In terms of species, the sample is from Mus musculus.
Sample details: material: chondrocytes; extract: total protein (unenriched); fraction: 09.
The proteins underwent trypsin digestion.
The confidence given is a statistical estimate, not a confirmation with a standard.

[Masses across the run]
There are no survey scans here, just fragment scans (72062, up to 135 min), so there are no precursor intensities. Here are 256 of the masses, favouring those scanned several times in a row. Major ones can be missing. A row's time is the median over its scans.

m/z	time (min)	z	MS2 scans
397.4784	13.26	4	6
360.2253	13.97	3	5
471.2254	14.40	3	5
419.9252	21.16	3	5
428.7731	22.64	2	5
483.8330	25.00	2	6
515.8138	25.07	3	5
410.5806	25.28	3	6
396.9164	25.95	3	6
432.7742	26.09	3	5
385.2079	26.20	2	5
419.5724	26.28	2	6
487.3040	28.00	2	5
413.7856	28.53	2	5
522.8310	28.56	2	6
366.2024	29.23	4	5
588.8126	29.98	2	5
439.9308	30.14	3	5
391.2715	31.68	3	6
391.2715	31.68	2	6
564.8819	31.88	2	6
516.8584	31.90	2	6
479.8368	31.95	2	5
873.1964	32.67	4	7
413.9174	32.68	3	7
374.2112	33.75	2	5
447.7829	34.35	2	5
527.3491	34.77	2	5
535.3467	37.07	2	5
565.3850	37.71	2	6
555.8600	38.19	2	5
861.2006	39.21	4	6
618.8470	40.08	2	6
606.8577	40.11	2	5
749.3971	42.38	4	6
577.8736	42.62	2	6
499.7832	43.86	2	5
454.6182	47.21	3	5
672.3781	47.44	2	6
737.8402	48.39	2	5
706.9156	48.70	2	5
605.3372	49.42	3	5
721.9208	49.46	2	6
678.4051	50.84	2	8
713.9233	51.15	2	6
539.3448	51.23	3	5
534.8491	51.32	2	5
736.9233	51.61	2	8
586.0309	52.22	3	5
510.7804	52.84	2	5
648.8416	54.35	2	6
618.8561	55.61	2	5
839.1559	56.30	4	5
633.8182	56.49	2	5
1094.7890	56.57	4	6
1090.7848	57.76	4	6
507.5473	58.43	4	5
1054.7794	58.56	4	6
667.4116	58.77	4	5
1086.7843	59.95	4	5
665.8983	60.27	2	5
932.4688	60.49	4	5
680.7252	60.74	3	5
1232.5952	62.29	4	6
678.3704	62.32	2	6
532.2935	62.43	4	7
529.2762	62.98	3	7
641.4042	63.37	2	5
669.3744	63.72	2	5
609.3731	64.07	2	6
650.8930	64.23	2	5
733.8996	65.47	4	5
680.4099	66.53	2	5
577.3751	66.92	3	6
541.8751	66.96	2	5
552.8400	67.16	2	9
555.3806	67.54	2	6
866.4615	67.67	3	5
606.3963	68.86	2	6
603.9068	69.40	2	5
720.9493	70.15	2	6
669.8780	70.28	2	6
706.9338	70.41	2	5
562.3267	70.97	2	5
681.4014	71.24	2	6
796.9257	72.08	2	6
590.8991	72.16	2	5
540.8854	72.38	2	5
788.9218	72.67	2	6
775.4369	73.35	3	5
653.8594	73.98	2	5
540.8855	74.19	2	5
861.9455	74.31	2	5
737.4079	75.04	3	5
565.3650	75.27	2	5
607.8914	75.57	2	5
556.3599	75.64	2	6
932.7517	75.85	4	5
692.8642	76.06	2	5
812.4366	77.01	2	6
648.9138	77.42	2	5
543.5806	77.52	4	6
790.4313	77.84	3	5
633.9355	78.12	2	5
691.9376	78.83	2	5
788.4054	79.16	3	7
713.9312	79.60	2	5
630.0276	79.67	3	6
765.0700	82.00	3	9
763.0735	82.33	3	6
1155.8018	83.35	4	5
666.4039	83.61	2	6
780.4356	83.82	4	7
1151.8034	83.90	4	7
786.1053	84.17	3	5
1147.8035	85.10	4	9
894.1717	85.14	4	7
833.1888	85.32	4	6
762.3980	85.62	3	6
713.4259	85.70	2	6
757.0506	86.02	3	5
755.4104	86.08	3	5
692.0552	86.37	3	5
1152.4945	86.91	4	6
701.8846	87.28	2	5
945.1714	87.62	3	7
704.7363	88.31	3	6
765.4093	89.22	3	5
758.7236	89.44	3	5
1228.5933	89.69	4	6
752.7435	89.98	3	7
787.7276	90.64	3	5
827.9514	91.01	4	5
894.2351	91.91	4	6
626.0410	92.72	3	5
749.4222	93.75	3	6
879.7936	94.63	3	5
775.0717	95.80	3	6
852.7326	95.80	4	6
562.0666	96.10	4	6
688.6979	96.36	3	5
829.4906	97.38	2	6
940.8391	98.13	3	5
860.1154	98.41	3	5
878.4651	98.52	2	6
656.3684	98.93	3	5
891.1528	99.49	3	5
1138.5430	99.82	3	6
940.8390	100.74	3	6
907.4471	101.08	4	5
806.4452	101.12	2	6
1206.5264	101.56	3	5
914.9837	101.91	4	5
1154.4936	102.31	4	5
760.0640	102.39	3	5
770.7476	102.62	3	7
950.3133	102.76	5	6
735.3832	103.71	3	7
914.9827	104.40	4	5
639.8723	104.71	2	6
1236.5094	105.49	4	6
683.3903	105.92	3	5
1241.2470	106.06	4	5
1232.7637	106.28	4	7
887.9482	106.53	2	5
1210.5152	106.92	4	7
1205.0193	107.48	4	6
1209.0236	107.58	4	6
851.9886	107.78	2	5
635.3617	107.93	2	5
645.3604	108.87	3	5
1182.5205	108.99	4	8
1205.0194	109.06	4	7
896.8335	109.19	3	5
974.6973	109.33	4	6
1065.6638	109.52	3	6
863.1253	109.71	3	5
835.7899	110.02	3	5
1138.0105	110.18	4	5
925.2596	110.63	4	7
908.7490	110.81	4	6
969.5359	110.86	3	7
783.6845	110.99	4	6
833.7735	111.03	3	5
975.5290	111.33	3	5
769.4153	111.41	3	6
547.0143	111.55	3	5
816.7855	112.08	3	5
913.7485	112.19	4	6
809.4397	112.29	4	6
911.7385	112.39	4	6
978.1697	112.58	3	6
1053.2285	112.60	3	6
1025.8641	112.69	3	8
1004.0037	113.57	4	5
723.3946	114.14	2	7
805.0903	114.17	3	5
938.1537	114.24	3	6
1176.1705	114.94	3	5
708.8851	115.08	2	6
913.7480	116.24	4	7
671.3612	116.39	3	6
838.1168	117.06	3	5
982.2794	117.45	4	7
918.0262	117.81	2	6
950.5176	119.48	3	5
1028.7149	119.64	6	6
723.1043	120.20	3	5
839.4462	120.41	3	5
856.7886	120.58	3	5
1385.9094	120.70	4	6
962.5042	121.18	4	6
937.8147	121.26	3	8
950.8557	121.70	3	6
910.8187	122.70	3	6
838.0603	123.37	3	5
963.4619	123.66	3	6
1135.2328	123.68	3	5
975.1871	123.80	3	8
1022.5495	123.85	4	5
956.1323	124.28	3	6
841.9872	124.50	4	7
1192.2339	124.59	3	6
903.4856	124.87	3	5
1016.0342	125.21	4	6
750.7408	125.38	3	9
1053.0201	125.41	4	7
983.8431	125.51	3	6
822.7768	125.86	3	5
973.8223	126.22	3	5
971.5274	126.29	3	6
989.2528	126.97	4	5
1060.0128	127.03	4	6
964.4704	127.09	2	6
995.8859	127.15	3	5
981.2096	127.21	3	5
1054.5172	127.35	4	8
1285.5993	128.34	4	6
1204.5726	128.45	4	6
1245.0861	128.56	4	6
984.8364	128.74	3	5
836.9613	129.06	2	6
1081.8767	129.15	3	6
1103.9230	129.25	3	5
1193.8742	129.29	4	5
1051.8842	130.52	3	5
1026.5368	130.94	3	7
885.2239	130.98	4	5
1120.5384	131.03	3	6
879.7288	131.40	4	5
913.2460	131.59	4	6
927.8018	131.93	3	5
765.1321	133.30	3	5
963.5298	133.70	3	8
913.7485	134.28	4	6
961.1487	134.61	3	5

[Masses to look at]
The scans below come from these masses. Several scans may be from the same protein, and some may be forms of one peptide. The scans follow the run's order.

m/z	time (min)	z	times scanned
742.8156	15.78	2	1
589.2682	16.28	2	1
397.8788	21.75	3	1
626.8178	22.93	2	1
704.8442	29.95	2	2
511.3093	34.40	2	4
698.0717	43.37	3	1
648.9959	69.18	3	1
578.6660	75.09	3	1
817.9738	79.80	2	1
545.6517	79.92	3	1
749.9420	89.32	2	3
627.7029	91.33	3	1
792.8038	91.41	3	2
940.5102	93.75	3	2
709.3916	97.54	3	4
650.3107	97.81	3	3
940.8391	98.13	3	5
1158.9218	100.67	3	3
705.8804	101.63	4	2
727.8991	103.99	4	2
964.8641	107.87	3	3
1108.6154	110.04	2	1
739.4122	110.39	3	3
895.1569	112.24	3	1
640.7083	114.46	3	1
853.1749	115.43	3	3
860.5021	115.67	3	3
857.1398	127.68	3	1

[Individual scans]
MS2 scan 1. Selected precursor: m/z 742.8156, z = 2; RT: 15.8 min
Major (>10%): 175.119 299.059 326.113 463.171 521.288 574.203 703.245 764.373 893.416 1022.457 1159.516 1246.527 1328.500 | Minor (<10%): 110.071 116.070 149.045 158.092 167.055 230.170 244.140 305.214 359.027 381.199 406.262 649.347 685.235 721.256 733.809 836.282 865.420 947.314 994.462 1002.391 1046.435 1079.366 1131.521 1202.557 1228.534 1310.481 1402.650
Proposed sequence: (+304.21)-TDQDEEHC(+47.98)R
Est. probability: 0.90
Close rivals: none
Source protein: Proteasomal ubiquitin receptor ADRM1 (Adrm1, Q9JKV1)
What each peak is:
m/z 110.071: imm. H
m/z 158.092: y1-NH3
m/z 175.119: y1
m/z 305.214: tag ion
m/z 326.113: y2
m/z 406.262: b1
m/z 463.171: y3
m/z 521.288: b2
m/z 574.203: y4-H2O
m/z 649.347: b3
m/z 703.245: y5-H2O
m/z 721.256: y5
m/z 733.809: prec-H2O^2
m/z 764.373: b4
m/z 836.282: y6
m/z 865.420: a5
m/z 893.416: b5
m/z 947.314: y7-NH3
m/z 994.462: a6
m/z 1022.457: b6
m/z 1079.366: y8
m/z 1131.521: a7
m/z 1159.516: b7

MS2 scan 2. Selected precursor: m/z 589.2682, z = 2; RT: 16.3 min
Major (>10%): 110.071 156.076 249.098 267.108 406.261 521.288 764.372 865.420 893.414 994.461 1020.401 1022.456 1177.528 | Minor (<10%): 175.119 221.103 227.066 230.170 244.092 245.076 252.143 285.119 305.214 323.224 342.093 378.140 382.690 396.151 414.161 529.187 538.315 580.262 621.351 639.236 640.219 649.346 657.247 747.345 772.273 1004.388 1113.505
Relative to scan 1, the neutral mass is about 307.09 Da lighter. Recurring here: scan 1's b1, b2, b3, b4, b5 and b6. Moved by the same mass: that scan's y3 to 156.076 (y1 here), y5 to 414.161 (y3 here), y6 to 529.187 (y4 here), y8 to 772.273 (y6 here).
Proposed sequence: (+304.21)-TDQDEEH
Est. probability: 0.99
Close rivals: none
Source protein: Proteasomal ubiquitin receptor ADRM1 (Adrm1, Q9JKV1)
What each peak is:
m/z 110.071: imm. H
m/z 156.076: y1
m/z 227.066: internal-DE-H2O
m/z 244.092: internal-DQ
m/z 245.076: internal-DE
m/z 267.108: y2-H2O
m/z 285.119: y2
m/z 305.214: tag ion
m/z 396.151: y3-H2O
m/z 406.261: b1
m/z 414.161: y3
m/z 521.288: b2
m/z 529.187: y4
m/z 580.262: prec-H2O^2
m/z 621.351: a3
m/z 639.236: y5-H2O
m/z 640.219: y5-NH3
m/z 649.346: b3
m/z 657.247: y5
m/z 747.345: b4-NH3
m/z 764.372: b4
m/z 772.273: y6
m/z 865.420: a5
m/z 893.414: b5
m/z 994.461: a6
m/z 1022.456: b6
m/z 1177.528: prec

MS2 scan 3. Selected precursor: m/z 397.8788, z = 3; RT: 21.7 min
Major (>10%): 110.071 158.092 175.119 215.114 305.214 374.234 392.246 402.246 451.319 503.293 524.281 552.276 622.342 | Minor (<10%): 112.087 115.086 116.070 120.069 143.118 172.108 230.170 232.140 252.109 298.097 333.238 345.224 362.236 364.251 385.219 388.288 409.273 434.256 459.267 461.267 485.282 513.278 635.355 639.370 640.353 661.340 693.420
Proposed sequence: (+304.21)-SC(+57.02)HTGLGR
Est. probability: 0.85
Close rivals: (+304.21)-SC(+57.02)HTGIGR, 0.15
Source protein: Serotransferrin (TF, Q29443, Bos taurus) (or a close relative), a common contaminant
What each peak is for the first candidate:
m/z 110.071: imm. H
m/z 112.087: imm. R-NH3
m/z 158.092: y1-NH3
m/z 175.119: y1
m/z 215.114: y2-NH3
m/z 232.140: y2
m/z 298.097: internal-C(+57.02)H
m/z 305.214: tag ion
m/z 345.224: y3
m/z 364.251: a1
m/z 385.219: y4-NH3
m/z 392.246: b1
m/z 402.246: y4
m/z 485.282: y5-H2O
m/z 503.293: y5
m/z 524.281: a2
m/z 552.276: b2
m/z 622.342: y6-H2O
m/z 640.353: y6
m/z 661.340: a3

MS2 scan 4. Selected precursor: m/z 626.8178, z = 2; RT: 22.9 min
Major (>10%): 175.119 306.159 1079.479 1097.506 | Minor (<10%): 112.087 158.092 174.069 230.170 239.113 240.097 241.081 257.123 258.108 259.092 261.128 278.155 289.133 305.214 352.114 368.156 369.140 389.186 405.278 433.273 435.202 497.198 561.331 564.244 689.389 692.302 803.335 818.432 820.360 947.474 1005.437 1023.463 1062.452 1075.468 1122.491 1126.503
Proposed sequence: (+304.21)-QQQEEMR
Est. probability: 0.99
Close rivals: none
Source protein: Microtubule-actin cross-linking factor 1, isoforms 1/2/3/4 (Macf1, Q9QXZ0) (or a close relative)
What each peak is:
m/z 112.087: imm. R-NH3
m/z 158.092: y1-NH3
m/z 175.119: y1
m/z 289.133: y2-NH3
m/z 305.214: tag ion
m/z 306.159: y2
m/z 405.278: a1
m/z 433.273: b1
m/z 435.202: y3
m/z 561.331: b2
m/z 564.244: y4
m/z 689.389: b3
m/z 692.302: y5
m/z 803.335: y6-NH3
m/z 818.432: b4
m/z 820.360: y6
m/z 947.474: b5

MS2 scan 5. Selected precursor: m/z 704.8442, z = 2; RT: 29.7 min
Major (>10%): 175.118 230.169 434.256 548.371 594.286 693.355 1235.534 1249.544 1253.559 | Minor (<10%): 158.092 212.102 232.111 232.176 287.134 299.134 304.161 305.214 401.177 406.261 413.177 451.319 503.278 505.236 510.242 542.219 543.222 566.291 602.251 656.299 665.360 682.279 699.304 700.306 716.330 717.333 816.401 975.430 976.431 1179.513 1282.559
Proposed sequence: (+304.21)-EC(+57.02)VPNSNER
Est. probability: 0.99
Close rivals: none
Source protein: Serotransferrin (TF, Q29443, Bos taurus), a common contaminant
What each peak is:
m/z 158.092: y1-NH3
m/z 175.118: y1
m/z 287.134: y2-NH3
m/z 299.134: internal-PNS
m/z 304.161: y2
m/z 305.214: tag ion
m/z 401.177: y3-NH3
m/z 406.261: a1
m/z 413.177: internal-PNSN
m/z 434.256: b1
m/z 505.236: y4
m/z 542.219: internal-PNSNE
m/z 566.291: a2
m/z 594.286: b2
m/z 602.251: y5-NH3
m/z 665.360: a3
m/z 693.355: b3
m/z 699.304: y6-NH3
m/z 716.330: y6
m/z 975.430: y8

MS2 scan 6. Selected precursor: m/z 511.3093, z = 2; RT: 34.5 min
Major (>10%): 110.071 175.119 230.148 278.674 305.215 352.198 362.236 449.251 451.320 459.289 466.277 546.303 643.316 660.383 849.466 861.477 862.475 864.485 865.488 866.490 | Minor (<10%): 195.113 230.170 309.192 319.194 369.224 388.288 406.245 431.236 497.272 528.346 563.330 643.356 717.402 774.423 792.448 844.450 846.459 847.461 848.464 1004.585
Proposed sequence: (+304.21)-GPPPPPR
Est. probability: 0.99
Close rivals: none
Source protein: Transcription elongation regulator 1 (Tcerg1, Q8CGF7) (or a close relative)
What each peak is:
m/z 175.119: y1
m/z 305.215: tag ion
m/z 352.198: y3-NH3
m/z 362.236: b1
m/z 369.224: y3
m/z 449.251: y4-NH3
m/z 459.289: b2
m/z 466.277: y4
m/z 528.346: a3
m/z 546.303: y5-NH3
m/z 563.330: y5
m/z 643.356: y6-NH3
m/z 660.383: y6

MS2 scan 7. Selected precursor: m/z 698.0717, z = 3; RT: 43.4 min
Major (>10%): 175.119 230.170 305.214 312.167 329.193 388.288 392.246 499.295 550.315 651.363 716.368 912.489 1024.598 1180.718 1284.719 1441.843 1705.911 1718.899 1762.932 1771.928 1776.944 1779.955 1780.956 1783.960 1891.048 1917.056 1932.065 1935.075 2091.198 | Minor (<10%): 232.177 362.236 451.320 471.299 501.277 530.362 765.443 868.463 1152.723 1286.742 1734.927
Proposed sequence: (+304.21)-SGTTPK(+304.21)PVTNATPGR
Est. probability: 0.99
Close rivals: none
Source protein: Cell division cycle 5-like protein (Cdc5l, Q6A068)
What each peak is:
m/z 175.119: y1
m/z 305.214: tag ion
m/z 312.167: y3-NH3
m/z 329.193: y3
m/z 392.246: b1
m/z 501.277: y5
m/z 550.315: b3
m/z 651.363: b4
m/z 716.368: y7
m/z 912.489: y9
m/z 1152.723: a6
m/z 1180.718: b6
m/z 1441.843: y11

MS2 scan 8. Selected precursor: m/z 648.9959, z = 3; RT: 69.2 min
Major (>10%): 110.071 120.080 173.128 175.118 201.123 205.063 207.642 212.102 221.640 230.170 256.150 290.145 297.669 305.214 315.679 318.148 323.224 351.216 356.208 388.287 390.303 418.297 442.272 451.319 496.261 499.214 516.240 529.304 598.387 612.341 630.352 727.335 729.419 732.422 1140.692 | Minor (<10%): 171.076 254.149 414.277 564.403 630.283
Proposed sequence: (+304.21)-HSTVFDNLPNPEDR
Est. probability: 0.99
Close rivals: none
Source protein: Serotransferrin (TF, Q29443, Bos taurus), a common contaminant
What each peak is:
m/z 110.071: imm. H
m/z 120.080: imm. F
m/z 173.128: internal-TV-CO
m/z 175.118: y1
m/z 201.123: internal-TV
m/z 212.102: internal-PN
m/z 221.640: b1^2
m/z 256.150: b2-H2O^2
m/z 290.145: y2
m/z 305.214: tag ion
m/z 315.679: b3^2
m/z 356.208: b4-H2O^2
m/z 414.277: a1
m/z 442.272: b1
m/z 496.261: b6^2
m/z 499.214: y4-NH3
m/z 516.240: y4
m/z 529.304: b2
m/z 612.341: b3-H2O
m/z 630.283: y5
m/z 630.352: b3
m/z 727.335: y6
m/z 729.419: b4

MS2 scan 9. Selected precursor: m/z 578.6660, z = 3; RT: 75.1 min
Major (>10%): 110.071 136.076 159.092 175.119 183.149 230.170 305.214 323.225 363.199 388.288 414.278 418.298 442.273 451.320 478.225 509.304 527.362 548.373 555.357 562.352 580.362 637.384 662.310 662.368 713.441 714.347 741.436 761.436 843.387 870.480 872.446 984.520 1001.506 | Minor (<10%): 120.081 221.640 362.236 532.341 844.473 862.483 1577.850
Proposed sequence: (+304.21)-HLWENLGEK(+304.21)
Est. probability: 0.99
Close rivals: none
Source protein: Microtubule-actin cross-linking factor 1, isoforms 1/2/3/4 (Macf1, Q9QXZ0)
What each peak is:
m/z 110.071: imm. H
m/z 159.092: imm. W
m/z 221.640: b1^2
m/z 305.214: tag ion
m/z 414.278: a1
m/z 442.273: b1
m/z 451.320: y1
m/z 527.362: a2
m/z 555.357: b2
m/z 562.352: y2-H2O
m/z 580.362: y2
m/z 637.384: y3
m/z 713.441: a3
m/z 741.436: b3
m/z 870.480: b4
m/z 984.520: b5

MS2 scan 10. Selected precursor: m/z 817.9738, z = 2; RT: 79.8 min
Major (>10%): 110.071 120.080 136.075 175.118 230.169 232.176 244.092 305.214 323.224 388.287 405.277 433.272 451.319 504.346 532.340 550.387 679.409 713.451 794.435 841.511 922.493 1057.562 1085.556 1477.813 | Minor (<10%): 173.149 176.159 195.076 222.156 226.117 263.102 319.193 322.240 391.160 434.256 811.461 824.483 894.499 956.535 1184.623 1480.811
Proposed sequence: (+304.21)-QVFDQYVK(+304.21)
Est. probability: 0.99
Close rivals: none
Source protein: Transcription elongation regulator 1 (Tcerg1, Q8CGF7)
What each peak is:
m/z 120.080: imm. F
m/z 136.075: imm. Y
m/z 244.092: internal-DQ
m/z 263.102: internal-FD
m/z 305.214: tag ion
m/z 391.160: internal-FDQ
m/z 405.277: a1
m/z 433.272: b1
m/z 451.319: y1
m/z 504.346: a2
m/z 532.340: b2
m/z 550.387: y2
m/z 679.409: b3
m/z 713.451: y3
m/z 794.435: b4
m/z 824.483: y4-NH3
m/z 841.511: y4
m/z 894.499: a5
m/z 922.493: b5
m/z 956.535: y5
m/z 1057.562: a6
m/z 1085.556: b6
m/z 1184.623: b7

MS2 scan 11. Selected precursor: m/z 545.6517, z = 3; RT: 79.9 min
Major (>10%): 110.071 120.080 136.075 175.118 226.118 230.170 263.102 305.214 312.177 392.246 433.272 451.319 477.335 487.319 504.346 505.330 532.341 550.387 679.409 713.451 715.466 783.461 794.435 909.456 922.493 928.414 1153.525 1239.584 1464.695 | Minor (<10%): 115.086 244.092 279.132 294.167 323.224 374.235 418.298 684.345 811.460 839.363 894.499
Same neutral mass as scan 10, in a different charge state and at about the same time. Recurring here: that scan's b1, b2, b3, b4, b5, y1, y2 and y3.
Proposed sequence: (+304.21)-QVFDQYVK(+304.21)
Est. probability: 0.99
Close rivals: none
Source protein: Transcription elongation regulator 1 (Tcerg1, Q8CGF7)
What each peak is:
m/z 120.080: imm. F
m/z 136.075: imm. Y
m/z 244.092: internal-DQ
m/z 263.102: internal-FD
m/z 305.214: tag ion
m/z 433.272: b1
m/z 451.319: y1
m/z 504.346: a2
m/z 532.341: b2
m/z 550.387: y2
m/z 679.409: b3
m/z 713.451: y3
m/z 794.435: b4
m/z 894.499: a5
m/z 922.493: b5

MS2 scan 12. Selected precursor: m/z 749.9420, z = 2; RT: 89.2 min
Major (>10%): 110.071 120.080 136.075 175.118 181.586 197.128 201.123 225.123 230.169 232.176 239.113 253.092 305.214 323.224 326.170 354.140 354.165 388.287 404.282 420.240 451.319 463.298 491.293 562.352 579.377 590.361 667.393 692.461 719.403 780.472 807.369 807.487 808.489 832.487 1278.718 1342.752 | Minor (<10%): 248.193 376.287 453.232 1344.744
Proposed sequence: (+304.21)-WVELTDK(+304.21)
Est. probability: 0.99
Close rivals: none
Source protein: Microtubule-actin cross-linking factor 1, isoforms 1/2/3/4 (Macf1, Q9QXZ0)
What each peak is:
m/z 305.214: tag ion
m/z 451.319: y1
m/z 463.298: a1
m/z 491.293: b1
m/z 590.361: b2
m/z 667.393: y3
m/z 719.403: b3
m/z 780.472: y4
m/z 832.487: b4

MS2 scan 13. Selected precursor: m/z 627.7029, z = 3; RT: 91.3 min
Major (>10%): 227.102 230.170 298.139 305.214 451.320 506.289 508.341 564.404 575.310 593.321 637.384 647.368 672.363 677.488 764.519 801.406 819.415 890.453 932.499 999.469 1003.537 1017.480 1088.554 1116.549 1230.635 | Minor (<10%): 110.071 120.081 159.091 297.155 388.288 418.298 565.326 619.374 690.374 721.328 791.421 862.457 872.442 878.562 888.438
Proposed sequence: (+304.21)-GGSSPEALNSLLK(+304.21)
Est. probability: 0.99
Close rivals: none
Source protein: Microtubule-actin cross-linking factor 1, isoforms 1/2/3/4 (Macf1, Q9QXZ0)
What each peak is:
m/z 227.102: internal-PE
m/z 298.139: internal-PEA
m/z 305.214: tag ion
m/z 451.320: y1
m/z 506.289: b3
m/z 564.404: y2
m/z 565.326: a4
m/z 575.310: b4-H2O
m/z 593.321: b4
m/z 672.363: b5-H2O
m/z 677.488: y3
m/z 690.374: b5
m/z 764.519: y4
m/z 791.421: a6
m/z 801.406: b6-H2O
m/z 819.415: b6
m/z 862.457: a7
m/z 872.442: b7-H2O
m/z 878.562: y5
m/z 890.453: b7
m/z 1003.537: b8

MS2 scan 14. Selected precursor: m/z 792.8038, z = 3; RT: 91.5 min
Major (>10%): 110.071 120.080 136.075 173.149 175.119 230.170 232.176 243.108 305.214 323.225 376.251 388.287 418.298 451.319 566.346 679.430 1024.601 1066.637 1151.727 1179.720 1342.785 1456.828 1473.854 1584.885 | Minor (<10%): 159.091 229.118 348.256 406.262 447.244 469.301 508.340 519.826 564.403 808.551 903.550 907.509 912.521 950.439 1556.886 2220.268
Proposed sequence: (+304.21)-AK(+304.21)EEIYNQLLDK(+304.21)
Est. probability: 0.99
Close rivals: none
Source protein: Microtubule-actin cross-linking factor 1, isoforms 1/2/3/4 (Macf1, Q9QXZ0)
What each peak is:
m/z 136.075: imm. Y
m/z 229.118: internal-LD
m/z 243.108: internal-NQ
m/z 305.214: tag ion
m/z 348.256: a1
m/z 376.251: b1
m/z 451.319: y1
m/z 469.301: b3^2
m/z 566.346: y2
m/z 679.430: y3
m/z 808.551: b2
m/z 903.550: y5-NH3
m/z 1066.637: b4
m/z 1151.727: a5
m/z 1179.720: b5
m/z 1342.785: b6
m/z 1456.828: b7
m/z 1556.886: a8
m/z 1584.885: b8

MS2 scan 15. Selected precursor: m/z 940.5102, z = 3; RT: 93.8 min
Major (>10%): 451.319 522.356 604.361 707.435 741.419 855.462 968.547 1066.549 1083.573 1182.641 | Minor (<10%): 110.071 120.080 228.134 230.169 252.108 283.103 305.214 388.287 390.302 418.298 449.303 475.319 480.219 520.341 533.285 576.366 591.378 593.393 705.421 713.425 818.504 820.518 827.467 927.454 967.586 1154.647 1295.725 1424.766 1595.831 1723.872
Proposed sequence: (+304.21)-LGEHNIDVLEGNEQFINAAK(+304.21)
Est. probability: 0.99
Close rivals: none
Source protein: Trypsin (P00761, Sus scrofa), a common contaminant
What each peak is:
m/z 110.071: imm. H
m/z 120.080: imm. F
m/z 228.134: internal-NI
m/z 252.108: internal-HN
m/z 305.214: tag ion
m/z 390.302: a1
m/z 418.298: b1
m/z 451.319: y1
m/z 475.319: b2
m/z 480.219: internal-HNID
m/z 522.356: y2
m/z 533.285: b7-H2O^2
m/z 576.366: a3
m/z 593.393: y3
m/z 604.361: b3
m/z 707.435: y4
m/z 713.425: a4
m/z 741.419: b4
m/z 820.518: y5
m/z 827.467: a5
m/z 855.462: b5
m/z 967.586: y6
m/z 968.547: b6
m/z 1066.549: b7-NH3
m/z 1083.573: b7
m/z 1154.647: a8
m/z 1182.641: b8
m/z 1295.725: b9
m/z 1424.766: b10
m/z 1595.831: b12

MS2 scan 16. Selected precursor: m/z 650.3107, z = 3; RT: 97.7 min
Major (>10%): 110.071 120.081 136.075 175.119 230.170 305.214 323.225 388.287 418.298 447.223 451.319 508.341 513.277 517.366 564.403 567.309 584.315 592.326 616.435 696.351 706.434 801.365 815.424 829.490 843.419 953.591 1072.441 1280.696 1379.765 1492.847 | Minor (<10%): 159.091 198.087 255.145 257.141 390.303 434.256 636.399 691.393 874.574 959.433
Proposed sequence: (+304.21)-FDEFFSAGC(+57.02)APGSPR
Est. probability: 0.99
Close rivals: none
Source protein: Serotransferrin (TF, Q29443, Bos taurus), a common contaminant
What each peak is:
m/z 120.081: imm. F
m/z 175.119: y1
m/z 255.145: y2-NH3
m/z 257.141: y5^2
m/z 305.214: tag ion
m/z 513.277: y5
m/z 567.309: b2
m/z 584.315: y6
m/z 696.351: b3
m/z 801.365: y8
m/z 815.424: a4
m/z 843.419: b4
m/z 959.433: y10

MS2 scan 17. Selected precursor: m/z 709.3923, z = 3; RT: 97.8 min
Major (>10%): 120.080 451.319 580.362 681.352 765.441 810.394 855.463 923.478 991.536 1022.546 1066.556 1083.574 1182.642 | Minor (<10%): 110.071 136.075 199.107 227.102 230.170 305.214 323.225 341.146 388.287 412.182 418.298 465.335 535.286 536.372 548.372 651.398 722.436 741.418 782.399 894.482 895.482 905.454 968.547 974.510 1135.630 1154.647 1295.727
Proposed sequence: (+304.21)-NDFEIVLPENAEK(+304.21)
Est. probability: 0.99
Close rivals: none
Source protein: Cell division cycle 5-like protein (Cdc5l, Q6A068)
What each peak is:
m/z 120.080: imm. F
m/z 199.107: internal-PE-CO
m/z 227.102: internal-PE
m/z 305.214: tag ion
m/z 341.146: internal-PEN
m/z 412.182: internal-PENA
m/z 451.319: y1
m/z 580.362: y2
m/z 651.398: y3
m/z 681.352: b3
m/z 765.441: y4
m/z 782.399: a4
m/z 810.394: b4
m/z 894.482: y5
m/z 895.482: a5
m/z 923.478: b5
m/z 974.510: y6-NH3
m/z 991.536: y6
m/z 1022.546: b6
m/z 1135.630: b7

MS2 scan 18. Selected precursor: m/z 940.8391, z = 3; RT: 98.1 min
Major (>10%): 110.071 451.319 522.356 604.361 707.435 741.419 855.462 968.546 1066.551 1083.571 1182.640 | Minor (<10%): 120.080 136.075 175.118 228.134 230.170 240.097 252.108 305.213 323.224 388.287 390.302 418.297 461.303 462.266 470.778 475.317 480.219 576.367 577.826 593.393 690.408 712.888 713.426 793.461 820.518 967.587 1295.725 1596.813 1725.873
Relative to scan 15, the neutral mass is about 0.99 Da heavier. Shared peaks include scan 15's b8, b9, y1, y2, y3, y4, y5 and y6. Shifted by that mass: scan 15's b12 to 1596.813.
Proposed sequence: (+304.21)-LGEHNIDVLEGN(+0.98)EQFINAAK(+304.21)
Est. probability: 0.98
Close rivals: none
Source protein: Trypsin (P00761, Sus scrofa), a common contaminant
What each peak is:
m/z 110.071: imm. H
m/z 120.080: imm. F
m/z 228.134: internal-NI
m/z 252.108: internal-HN
m/z 305.213: tag ion
m/z 390.302: a1
m/z 418.297: b1
m/z 451.319: y1
m/z 475.317: b2
m/z 480.219: internal-HNID
m/z 522.356: y2
m/z 576.367: a3
m/z 593.393: y3
m/z 604.361: b3
m/z 690.408: y4-NH3
m/z 707.435: y4
m/z 712.888: b10^2
m/z 713.426: a4
m/z 741.419: b4
m/z 820.518: y5
m/z 855.462: b5
m/z 967.587: y6
m/z 968.546: b6
m/z 1066.551: b7-NH3
m/z 1083.571: b7
m/z 1182.640: b8
m/z 1295.725: b9
m/z 1596.813: b12

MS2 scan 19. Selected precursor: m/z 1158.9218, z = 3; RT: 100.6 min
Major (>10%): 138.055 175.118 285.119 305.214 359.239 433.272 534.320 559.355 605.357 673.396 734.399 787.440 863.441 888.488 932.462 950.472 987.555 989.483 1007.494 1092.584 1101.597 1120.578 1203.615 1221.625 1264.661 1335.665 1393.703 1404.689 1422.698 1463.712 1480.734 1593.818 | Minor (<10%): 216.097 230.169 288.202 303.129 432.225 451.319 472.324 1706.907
Proposed sequence: (+304.21)-QTAEESGITNSASSTLLSEYNVTNNSIALR
Est. probability: 0.99
Close rivals: none
Source protein: Cell division cycle 5-like protein (Cdc5l, Q6A068)
What each peak is:
m/z 175.118: y1
m/z 216.097: internal-TN
m/z 285.119: internal-TNS-H2O
m/z 288.202: y2
m/z 303.129: internal-TNS
m/z 305.214: tag ion
m/z 359.239: y3
m/z 433.272: b1
m/z 472.324: y4
m/z 534.320: b2
m/z 559.355: y5
m/z 605.357: b3
m/z 673.396: y6
m/z 734.399: b4
m/z 787.440: y7
m/z 863.441: b5
m/z 888.488: y8
m/z 932.462: b6-H2O
m/z 950.472: b6
m/z 987.555: y9
m/z 989.483: b7-H2O
m/z 1007.494: b7
m/z 1092.584: a8
m/z 1101.597: y10
m/z 1120.578: b8
m/z 1203.615: b9-H2O
m/z 1221.625: b9
m/z 1264.661: y11
m/z 1335.665: b10
m/z 1393.703: y12
m/z 1404.689: b11-H2O
m/z 1422.698: b11
m/z 1463.712: y13-NH3
m/z 1480.734: y13
m/z 1593.818: y14
m/z 1706.907: y15

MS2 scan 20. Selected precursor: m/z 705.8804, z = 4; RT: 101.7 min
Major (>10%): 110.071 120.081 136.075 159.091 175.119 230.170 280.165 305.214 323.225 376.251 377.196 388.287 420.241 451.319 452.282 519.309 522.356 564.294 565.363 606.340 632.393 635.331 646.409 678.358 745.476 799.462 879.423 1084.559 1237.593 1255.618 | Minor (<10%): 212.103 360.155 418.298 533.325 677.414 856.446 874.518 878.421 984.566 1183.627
The same neutral mass as scan 18, in a different charge state, but 4 min later. A modification may sit on another residue here, which would move the fragments between the two sites. Shared peaks include that scan's b1, y1 and y2.
Proposed sequence: (+304.21)-LGEHN(+0.98)IDVLEGNEQFINAAK(+304.21)
Est. probability: 0.85
Close rivals: none
Source protein: Trypsin (P00761, Sus scrofa), a common contaminant
What each peak is:
m/z 110.071: imm. H
m/z 120.081: imm. F
m/z 305.214: tag ion
m/z 418.298: b1
m/z 451.319: y1
m/z 522.356: y2
m/z 856.446: b5
m/z 1084.559: b7
m/z 1183.627: b8

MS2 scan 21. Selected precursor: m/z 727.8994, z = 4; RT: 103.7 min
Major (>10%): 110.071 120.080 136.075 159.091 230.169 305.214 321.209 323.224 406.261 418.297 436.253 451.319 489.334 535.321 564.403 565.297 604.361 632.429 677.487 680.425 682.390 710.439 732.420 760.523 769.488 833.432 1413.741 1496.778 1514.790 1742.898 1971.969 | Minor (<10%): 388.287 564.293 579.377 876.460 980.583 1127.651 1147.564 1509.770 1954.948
Proposed sequence: (+304.21)-IITHPNFN(+0.98)GNTLDNDIM(+15.99)LIK(+304.21)
Est. probability: 0.65
Close rivals: (+304.21)-IITHPNFNGN(+0.98)TLDNDIM(+15.99)LIK(+304.21), 0.30
Source protein: Trypsin (P00761, Sus scrofa), a common contaminant
What each peak is for the first candidate:
m/z 110.071: imm. H
m/z 120.080: imm. F
m/z 305.214: tag ion
m/z 418.297: b1
m/z 451.319: y1
m/z 564.403: y2
m/z 632.429: b3
m/z 677.487: y3
m/z 760.523: y4-CH4SO
m/z 769.488: b4
m/z 980.583: b6
m/z 1127.651: b7
m/z 1413.741: b10
m/z 1496.778: b11-H2O
m/z 1514.790: b11
m/z 1742.898: b13
m/z 1954.948: b15-NH3
m/z 1971.969: b15

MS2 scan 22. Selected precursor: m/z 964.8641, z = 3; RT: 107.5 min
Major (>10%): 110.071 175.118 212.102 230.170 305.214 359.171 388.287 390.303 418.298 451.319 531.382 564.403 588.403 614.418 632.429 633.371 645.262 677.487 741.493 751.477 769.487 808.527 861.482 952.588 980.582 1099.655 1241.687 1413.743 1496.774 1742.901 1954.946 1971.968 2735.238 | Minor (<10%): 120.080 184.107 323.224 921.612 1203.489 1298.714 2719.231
Proposed sequence: (+304.21)-IITHPNFNGN(+0.98)TLDNDIMLIK(+304.21)
Est. probability: 0.90
Close rivals: (+304.21)-IITHPNFN(+0.98)GNTLDNDIMLIK(+304.21), 0.05
Source protein: Trypsin (P00761, Sus scrofa), a common contaminant
What each peak is for the first candidate:
m/z 110.071: imm. H
m/z 120.080: imm. F
m/z 184.107: internal-PN-CO
m/z 212.102: internal-PN
m/z 305.214: tag ion
m/z 359.171: internal-PNF
m/z 390.303: a1
m/z 418.298: b1
m/z 451.319: y1
m/z 531.382: b2
m/z 564.403: y2
m/z 614.418: b3-H2O
m/z 632.429: b3
m/z 645.262: internal-PNFNGN(+0.98)
m/z 677.487: y3
m/z 741.493: a4
m/z 751.477: b4-H2O
m/z 769.487: b4
m/z 808.527: y4
m/z 921.612: y5
m/z 952.588: a6
m/z 980.582: b6
m/z 1241.687: b8
m/z 1298.714: b9
m/z 1413.743: b10
m/z 1496.774: b11-H2O
m/z 1742.901: b13
m/z 1954.946: b15-NH3
m/z 1971.968: b15

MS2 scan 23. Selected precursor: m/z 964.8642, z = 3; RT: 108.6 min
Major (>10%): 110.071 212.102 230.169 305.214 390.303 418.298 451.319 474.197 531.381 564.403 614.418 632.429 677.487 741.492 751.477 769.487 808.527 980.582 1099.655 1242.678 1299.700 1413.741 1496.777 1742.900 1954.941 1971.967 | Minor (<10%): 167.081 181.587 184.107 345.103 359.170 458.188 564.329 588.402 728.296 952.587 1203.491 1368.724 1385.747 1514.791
Same precursor as scan 22. A modification may sit on another residue here, which would move the fragments between the two sites. Shared peaks include scan 22's b6, b10, b13, b15, y1, y2, y3 and y4.
Proposed sequence: (+304.21)-IITHPNFN(+0.98)GNTLDNDIMLIK(+304.21)
Est. probability: 0.98
Close rivals: none
Source protein: Trypsin (P00761, Sus scrofa), a common contaminant
What each peak is:
m/z 110.071: imm. H
m/z 184.107: internal-PN-CO
m/z 212.102: internal-PN
m/z 305.214: tag ion
m/z 345.103: internal-DND
m/z 359.170: internal-PNF
m/z 390.303: a1
m/z 418.298: b1
m/z 451.319: y1
m/z 458.188: internal-LDND
m/z 474.197: internal-PNFN(+0.98)
m/z 531.381: b2
m/z 564.329: b7^2
m/z 564.403: y2
m/z 614.418: b3-H2O
m/z 632.429: b3
m/z 677.487: y3
m/z 741.492: a4
m/z 751.477: b4-H2O
m/z 769.487: b4
m/z 808.527: y4
m/z 952.587: a6
m/z 980.582: b6
m/z 1242.678: b8
m/z 1299.700: b9
m/z 1385.747: a10
m/z 1413.741: b10
m/z 1496.777: b11-H2O
m/z 1514.791: b11
m/z 1742.900: b13
m/z 1954.941: b15-NH3
m/z 1971.967: b15

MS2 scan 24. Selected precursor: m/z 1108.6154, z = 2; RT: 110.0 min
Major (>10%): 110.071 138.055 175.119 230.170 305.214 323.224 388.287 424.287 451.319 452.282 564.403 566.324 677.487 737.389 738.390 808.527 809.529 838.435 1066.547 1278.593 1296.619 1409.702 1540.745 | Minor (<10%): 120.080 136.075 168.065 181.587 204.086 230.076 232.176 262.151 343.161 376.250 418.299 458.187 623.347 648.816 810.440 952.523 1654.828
Compared with scan 22, the neutral mass is about 676.35 Da lighter. Shared peaks include that scan's y1, y2, y3 and y4. Shifted by that mass: scan 22's b10 to 737.389 (b4 here), b13 to 1066.547 (b7 here).
Proposed sequence: (+304.21)-FNGNTLDNDIMLIK(+304.21)
Est. probability: 0.99
Close rivals: none
Source protein: Trypsin (P00761, Sus scrofa), a common contaminant
What each peak is:
m/z 120.080: imm. F
m/z 230.076: internal-DN
m/z 305.214: tag ion
m/z 343.161: internal-LDN
m/z 424.287: a1
m/z 451.319: y1
m/z 452.282: b1
m/z 458.187: internal-LDND
m/z 564.403: y2
m/z 566.324: b2
m/z 623.347: b3
m/z 677.487: y3
m/z 737.389: b4
m/z 808.527: y4
m/z 810.440: a5
m/z 838.435: b5
m/z 1066.547: b7
m/z 1278.593: b9-NH3

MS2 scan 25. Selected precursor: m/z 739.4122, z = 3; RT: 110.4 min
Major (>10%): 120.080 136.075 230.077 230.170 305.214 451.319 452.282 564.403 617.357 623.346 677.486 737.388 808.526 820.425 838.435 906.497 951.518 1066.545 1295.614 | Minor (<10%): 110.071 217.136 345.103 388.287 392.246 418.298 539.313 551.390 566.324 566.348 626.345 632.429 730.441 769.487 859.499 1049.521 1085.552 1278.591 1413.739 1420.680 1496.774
Same neutral mass as scan 24, in a different charge state and at about the same time. Shared peaks include that scan's b3, b4, b5, b7, y1, y2, y3 and y4.
Proposed sequence: (+304.21)-FNGNTLDNDIMLIK(+304.21)
Est. probability: 0.99
Close rivals: none
Source protein: Trypsin (P00761, Sus scrofa), a common contaminant
What each peak is:
m/z 120.080: imm. F
m/z 230.077: internal-DN
m/z 305.214: tag ion
m/z 345.103: internal-DND
m/z 451.319: y1
m/z 452.282: b1
m/z 564.403: y2
m/z 566.324: b2
m/z 623.346: b3
m/z 677.486: y3
m/z 737.388: b4
m/z 808.526: y4
m/z 820.425: b5-H2O
m/z 838.435: b5
m/z 951.518: b6
m/z 1049.521: b7-NH3
m/z 1066.545: b7
m/z 1278.591: b9-NH3
m/z 1295.614: b9

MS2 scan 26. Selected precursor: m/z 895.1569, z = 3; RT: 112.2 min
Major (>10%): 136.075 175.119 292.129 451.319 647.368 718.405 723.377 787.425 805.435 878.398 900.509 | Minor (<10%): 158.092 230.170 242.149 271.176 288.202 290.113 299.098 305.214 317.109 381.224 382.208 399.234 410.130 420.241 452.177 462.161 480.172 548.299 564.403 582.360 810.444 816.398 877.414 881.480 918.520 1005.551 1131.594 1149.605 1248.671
Proposed sequence: (+304.21)-DQVASLSSGVIQEALANNMK(+304.21)
Est. probability: 0.99
Close rivals: none
Source protein: Microtubule-actin cross-linking factor 1, isoforms 1/2/3/4 (Macf1, Q9QXZ0)
What each peak is:
m/z 305.214: tag ion
m/z 420.241: b1
m/z 451.319: y1
m/z 548.299: b2
m/z 582.360: y2
m/z 647.368: b3
m/z 718.405: b4
m/z 787.425: b5-H2O
m/z 805.435: b5
m/z 810.444: y4
m/z 881.480: y5
m/z 900.509: b6-H2O
m/z 918.520: b6
m/z 1005.551: b7
m/z 1131.594: b9-H2O
m/z 1149.605: b9
m/z 1248.671: b10

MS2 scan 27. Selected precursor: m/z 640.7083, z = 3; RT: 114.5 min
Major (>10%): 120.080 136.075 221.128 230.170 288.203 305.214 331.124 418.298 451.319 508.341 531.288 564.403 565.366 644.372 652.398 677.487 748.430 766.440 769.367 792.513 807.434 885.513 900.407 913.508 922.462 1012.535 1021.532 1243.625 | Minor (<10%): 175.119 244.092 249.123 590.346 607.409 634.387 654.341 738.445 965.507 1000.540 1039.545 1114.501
Proposed sequence: (+304.21)-LFSNFSGADLLK(+304.21)
Est. probability: 0.99
Close rivals: none
Source protein: Upstream-binding protein 1 (Ubp1, Q811S7)
What each peak is:
m/z 120.080: imm. F
m/z 244.092: internal-GAD
m/z 305.214: tag ion
m/z 331.124: internal-SGAD
m/z 418.298: b1
m/z 451.319: y1
m/z 564.403: y2
m/z 565.366: b2
m/z 634.387: b3-H2O
m/z 652.398: b3
m/z 677.487: y3
m/z 738.445: a4
m/z 748.430: b4-H2O
m/z 766.440: b4
m/z 792.513: y4
m/z 885.513: a5
m/z 913.508: b5
m/z 1000.540: b6
m/z 1039.545: b7-H2O
m/z 1243.625: b9
Probably mixed in: (+304.21)-SDFDMVDYLNELR, 3+, precursor 640.98. Ions: y1 175.119, y2 288.203, y4 531.288, y5 644.372, b3 654.341, b4 769.367, y6 807.434, b5 900.407, y7 922.462, y8 1021.532, b7 1114.501

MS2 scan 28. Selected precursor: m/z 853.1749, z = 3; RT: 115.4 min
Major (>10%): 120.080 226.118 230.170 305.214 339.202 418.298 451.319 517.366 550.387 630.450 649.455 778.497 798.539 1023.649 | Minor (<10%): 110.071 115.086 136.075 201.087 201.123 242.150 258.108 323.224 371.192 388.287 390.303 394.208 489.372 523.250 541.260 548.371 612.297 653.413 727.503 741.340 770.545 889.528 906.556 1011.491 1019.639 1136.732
Proposed sequence: (+304.21)-LVLPAPQISDAELQEVVK(+304.21)
Est. probability: 0.99
Close rivals: none
Source protein: Cell division cycle 5-like protein (Cdc5l, Q6A068)
What each peak is:
m/z 201.087: internal-AE
m/z 201.123: internal-IS
m/z 226.118: internal-PQ
m/z 242.150: internal-QI
m/z 258.108: internal-QE
m/z 305.214: tag ion
m/z 339.202: internal-PQI
m/z 371.192: internal-ELQ
m/z 390.303: a1
m/z 394.208: internal-PAPQ
m/z 418.298: b1
m/z 451.319: y1
m/z 489.372: a2
m/z 517.366: b2
m/z 541.260: internal-PQISD
m/z 550.387: y2
m/z 612.297: internal-PQISDA
m/z 630.450: b3
m/z 649.455: y3
m/z 727.503: b4
m/z 770.545: a5
m/z 778.497: y4
m/z 798.539: b5
m/z 889.528: y5-NH3
m/z 906.556: y5
m/z 1019.639: y6
m/z 1023.649: b7
m/z 1136.732: b8

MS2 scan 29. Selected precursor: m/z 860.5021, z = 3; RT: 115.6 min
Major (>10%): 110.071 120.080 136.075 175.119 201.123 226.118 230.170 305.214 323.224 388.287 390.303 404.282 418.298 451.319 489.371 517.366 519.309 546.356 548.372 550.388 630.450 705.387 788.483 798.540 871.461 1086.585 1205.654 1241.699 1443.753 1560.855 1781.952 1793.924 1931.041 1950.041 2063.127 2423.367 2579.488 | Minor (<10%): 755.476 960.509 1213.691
Against scan 28, the neutral mass is about 21.98 Da heavier. Recurring here: scan 28's b1, b2, b3, b5, y1 and y2.
Proposed sequence: (+304.21)-LVLPAPQISDAELQEVVK(+304.21) + a sodium ion in place of a proton (+21.982 Da) (site open)
Est. probability: 0.90
Close rivals: none
Source protein: Cell division cycle 5-like protein (Cdc5l, Q6A068)
What each peak is:
m/z 201.123: internal-IS
m/z 226.118: internal-PQ
m/z 305.214: tag ion
m/z 390.303: a1
m/z 418.298: b1
m/z 451.319: y1
m/z 489.371: a2
m/z 517.366: b2
m/z 550.388: y2
m/z 630.450: b3
m/z 798.540: b5
m/z 1443.753: y10
m/z 1560.855: b12
m/z 1781.952: y13
m/z 1931.041: b15
m/z 1950.041: y15
m/z 2063.127: y16
m/z 2579.488: prec

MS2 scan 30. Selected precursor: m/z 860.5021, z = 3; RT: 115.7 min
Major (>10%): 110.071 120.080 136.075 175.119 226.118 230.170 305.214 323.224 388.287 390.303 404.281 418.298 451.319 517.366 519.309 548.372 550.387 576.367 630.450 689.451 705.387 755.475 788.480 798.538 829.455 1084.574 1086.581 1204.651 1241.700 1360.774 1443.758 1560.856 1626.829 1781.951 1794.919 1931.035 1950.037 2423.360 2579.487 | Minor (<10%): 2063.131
Same precursor as scan 29 and at about the same time. A modification may sit on another residue here, which would move the fragments between the two sites. Shared peaks include scan 29's b12, b15, y1, y2, y10, y13, y15 and y16.
Proposed sequence: (+304.21)-LVLPAPQISDAELQEVVK(+304.21), carrying a sodium ion in place of a proton (+21.982 Da) at an undetermined site
Est. probability: 0.90
Close rivals: none
Source protein: Cell division cycle 5-like protein (Cdc5l, Q6A068)
What each peak is:
m/z 226.118: internal-PQ
m/z 305.214: tag ion
m/z 390.303: a1
m/z 418.298: b1
m/z 451.319: y1
m/z 517.366: b2
m/z 550.387: y2
m/z 630.450: b3
m/z 798.538: b5
m/z 1241.700: y8
m/z 1443.758: y10
m/z 1560.856: b12
m/z 1781.951: y13
m/z 1931.035: b15
m/z 1950.037: y15
m/z 2063.131: y16
m/z 2579.487: prec

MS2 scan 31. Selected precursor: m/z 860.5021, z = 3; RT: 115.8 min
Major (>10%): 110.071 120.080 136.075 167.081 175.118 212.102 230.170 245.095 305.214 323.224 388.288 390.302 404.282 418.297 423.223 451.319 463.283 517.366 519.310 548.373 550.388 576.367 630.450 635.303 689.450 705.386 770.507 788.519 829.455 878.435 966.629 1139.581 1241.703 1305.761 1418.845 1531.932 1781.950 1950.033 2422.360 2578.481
Proposed sequence: (+304.21)-LVLPAPQISDAELQEVVK(+304.21) + a sodium ion in place of a proton (+21.982 Da) (site open)
Est. probability: 0.40
Close rivals: none
Source protein: Cell division cycle 5-like protein (Cdc5l, Q6A068), if the peptide is right
What each peak is:
m/z 305.214: tag ion
m/z 390.302: a1
m/z 418.297: b1
m/z 451.319: y1
m/z 517.366: b2
m/z 550.388: y2
m/z 630.450: b3
m/z 1241.703: y8
m/z 1781.950: y13
m/z 1950.033: y15

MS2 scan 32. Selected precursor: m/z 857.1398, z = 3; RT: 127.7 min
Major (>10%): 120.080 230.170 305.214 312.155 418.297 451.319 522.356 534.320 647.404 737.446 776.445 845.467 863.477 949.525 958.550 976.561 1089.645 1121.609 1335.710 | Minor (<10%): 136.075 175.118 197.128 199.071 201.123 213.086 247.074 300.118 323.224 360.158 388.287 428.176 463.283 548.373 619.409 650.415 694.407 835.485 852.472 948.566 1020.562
Proposed sequence: (+304.21)-GTALESLIMDITAPDSQAK(+304.21)
Est. probability: 0.99
Close rivals: none
Source protein: Microtubule-actin cross-linking factor 1, isoforms 1/2/3/4 (Macf1, Q9QXZ0)
What each peak is:
m/z 201.123: internal-SL
m/z 213.086: internal-PD
m/z 247.074: internal-MD
m/z 300.118: internal-PDS
m/z 305.214: tag ion
m/z 360.158: internal-IMD
m/z 428.176: internal-PDSQ
m/z 451.319: y1
m/z 463.283: b2
m/z 522.356: y2
m/z 534.320: b3
m/z 619.409: a4
m/z 647.404: b4
m/z 650.415: y3
m/z 737.446: y4
m/z 776.445: b5
m/z 835.485: a6
m/z 845.467: b6-H2O
m/z 852.472: y5
m/z 863.477: b6
m/z 948.566: a7
m/z 949.525: y6
m/z 958.550: b7-H2O
m/z 976.561: b7
m/z 1020.562: y7
m/z 1089.645: b8
m/z 1121.609: y8
m/z 1335.710: b10

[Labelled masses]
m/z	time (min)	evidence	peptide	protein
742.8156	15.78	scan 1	(+304.21)-TDQDEEHC(+47.98)R	Adrm1
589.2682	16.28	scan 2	(+304.21)-TDQDEEH	Adrm1
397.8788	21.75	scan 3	(+304.21)-SC(+57.02)HTGLGR	TF of Bos taurus (or a close relative), a contaminant
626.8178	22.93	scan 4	(+304.21)-QQQEEMR	Macf1 (or a close relative)
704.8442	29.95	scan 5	(+304.21)-EC(+57.02)VPNSNER	TF of Bos taurus, a contaminant
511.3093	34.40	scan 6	(+304.21)-GPPPPPR	Tcerg1 (or a close relative)
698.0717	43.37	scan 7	(+304.21)-SGTTPK(+304.21)PVTNATPGR	Cdc5l
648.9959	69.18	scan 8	(+304.21)-HSTVFDNLPNPEDR	TF of Bos taurus, a contaminant
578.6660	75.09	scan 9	(+304.21)-HLWENLGEK(+304.21)	Macf1
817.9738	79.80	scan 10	(+304.21)-QVFDQYVK(+304.21)	Tcerg1
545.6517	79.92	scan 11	(+304.21)-QVFDQYVK(+304.21)	Tcerg1
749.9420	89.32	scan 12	(+304.21)-WVELTDK(+304.21)	Macf1
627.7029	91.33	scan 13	(+304.21)-GGSSPEALNSLLK(+304.21)	Macf1
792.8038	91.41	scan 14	(+304.21)-AK(+304.21)EEIYNQLLDK(+304.21)	Macf1
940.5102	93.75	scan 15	(+304.21)-LGEHNIDVLEGNEQFINAAK(+304.21)	Trypsin (P00761) of Sus scrofa, a contaminant
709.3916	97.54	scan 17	(+304.21)-NDFEIVLPENAEK(+304.21)	Cdc5l
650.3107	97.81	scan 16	(+304.21)-FDEFFSAGC(+57.02)APGSPR	TF of Bos taurus, a contaminant
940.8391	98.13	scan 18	(+304.21)-LGEHNIDVLEGN(+0.98)EQFINAAK(+304.21)	Trypsin (P00761) of Sus scrofa, a contaminant
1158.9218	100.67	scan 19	(+304.21)-QTAEESGITNSASSTLLSEYNVTNNSIALR	Cdc5l
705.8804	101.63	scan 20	(+304.21)-LGEHN(+0.98)IDVLEGNEQFINAAK(+304.21)	Trypsin (P00761) of Sus scrofa, a contaminant
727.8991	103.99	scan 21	(+304.21)-IITHPNFN(+0.98)GNTLDNDIM(+15.99)LIK(+304.21) (site uncertain)	Trypsin (P00761) of Sus scrofa, a contaminant
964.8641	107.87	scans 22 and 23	(+304.21)-IITHPNFN(+0.98)GNTLDNDIMLIK(+304.21)	Trypsin (P00761) of Sus scrofa, a contaminant
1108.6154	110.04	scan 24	(+304.21)-FNGNTLDNDIMLIK(+304.21)	Trypsin (P00761) of Sus scrofa, a contaminant
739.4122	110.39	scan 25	(+304.21)-FNGNTLDNDIMLIK(+304.21)	Trypsin (P00761) of Sus scrofa, a contaminant
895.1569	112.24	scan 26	(+304.21)-DQVASLSSGVIQEALANNMK(+304.21)	Macf1
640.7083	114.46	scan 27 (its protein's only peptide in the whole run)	(+304.21)-LFSNFSGADLLK(+304.21)	Ubp1 (rests on one peptide)
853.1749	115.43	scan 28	(+304.21)-LVLPAPQISDAELQEVVK(+304.21)	Cdc5l
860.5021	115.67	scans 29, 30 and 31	(+304.21)-LVLPAPQISDAELQEVVK(+304.21) with a sodium ion in place of a proton (+21.982 Da); the site is not settled	Cdc5l
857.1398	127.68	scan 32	(+304.21)-GTALESLIMDITAPDSQAK(+304.21)	Macf1

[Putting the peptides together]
- Scans 1 and 2: 2 peptides of Proteasomal ubiquitin receptor ADRM1 (Adrm1, Q9JKV1). These scans cover residues 114-122 of its 407 residues.
- Scans 3, 5, 8 and 16: 4 peptides of Serotransferrin (TF, Q29443, Bos taurus), a common contaminant. These scans cover residues 135-142, 230-243, 499-513 and 531-539 of its 704 residues. 1 of the peptides could also come from a close relative.
- Scans 4, 9, 12, 13, 14, 26 and 32: 7 peptides of Microtubule-actin cross-linking factor 1, isoforms 1/2/3/4 (Macf1, Q9QXZ0). These scans cover residues 3873-3885, 4100-4119, 4352-4370, 4628-4634, 5777-5783, 6158-6166 and 6340-6351 of its 7354 residues. 1 of the peptides could also come from a close relative.
- Scans 6, 10 and 11: 2 peptides of Transcription elongation regulator 1 (Tcerg1, Q8CGF7). These scans cover residues 58-64 and 706-713 of its 1100 residues. 1 of the peptides could also come from a close relative.
- Scans 7, 17, 19, 28, 29 and 30: 4 peptides of Cell division cycle 5-like protein (Cdc5l, Q6A068). These scans cover residues 295-312, 322-351, 427-441 and 488-500 of its 802 residues. Scan 31 may belong here too.
- Scans 15, 18, 20, 21, 22, 23, 24 and 25: 3 peptides of Trypsin (P00761, Sus scrofa), a common contaminant. These scans cover residues 58-97 of its 231 residues.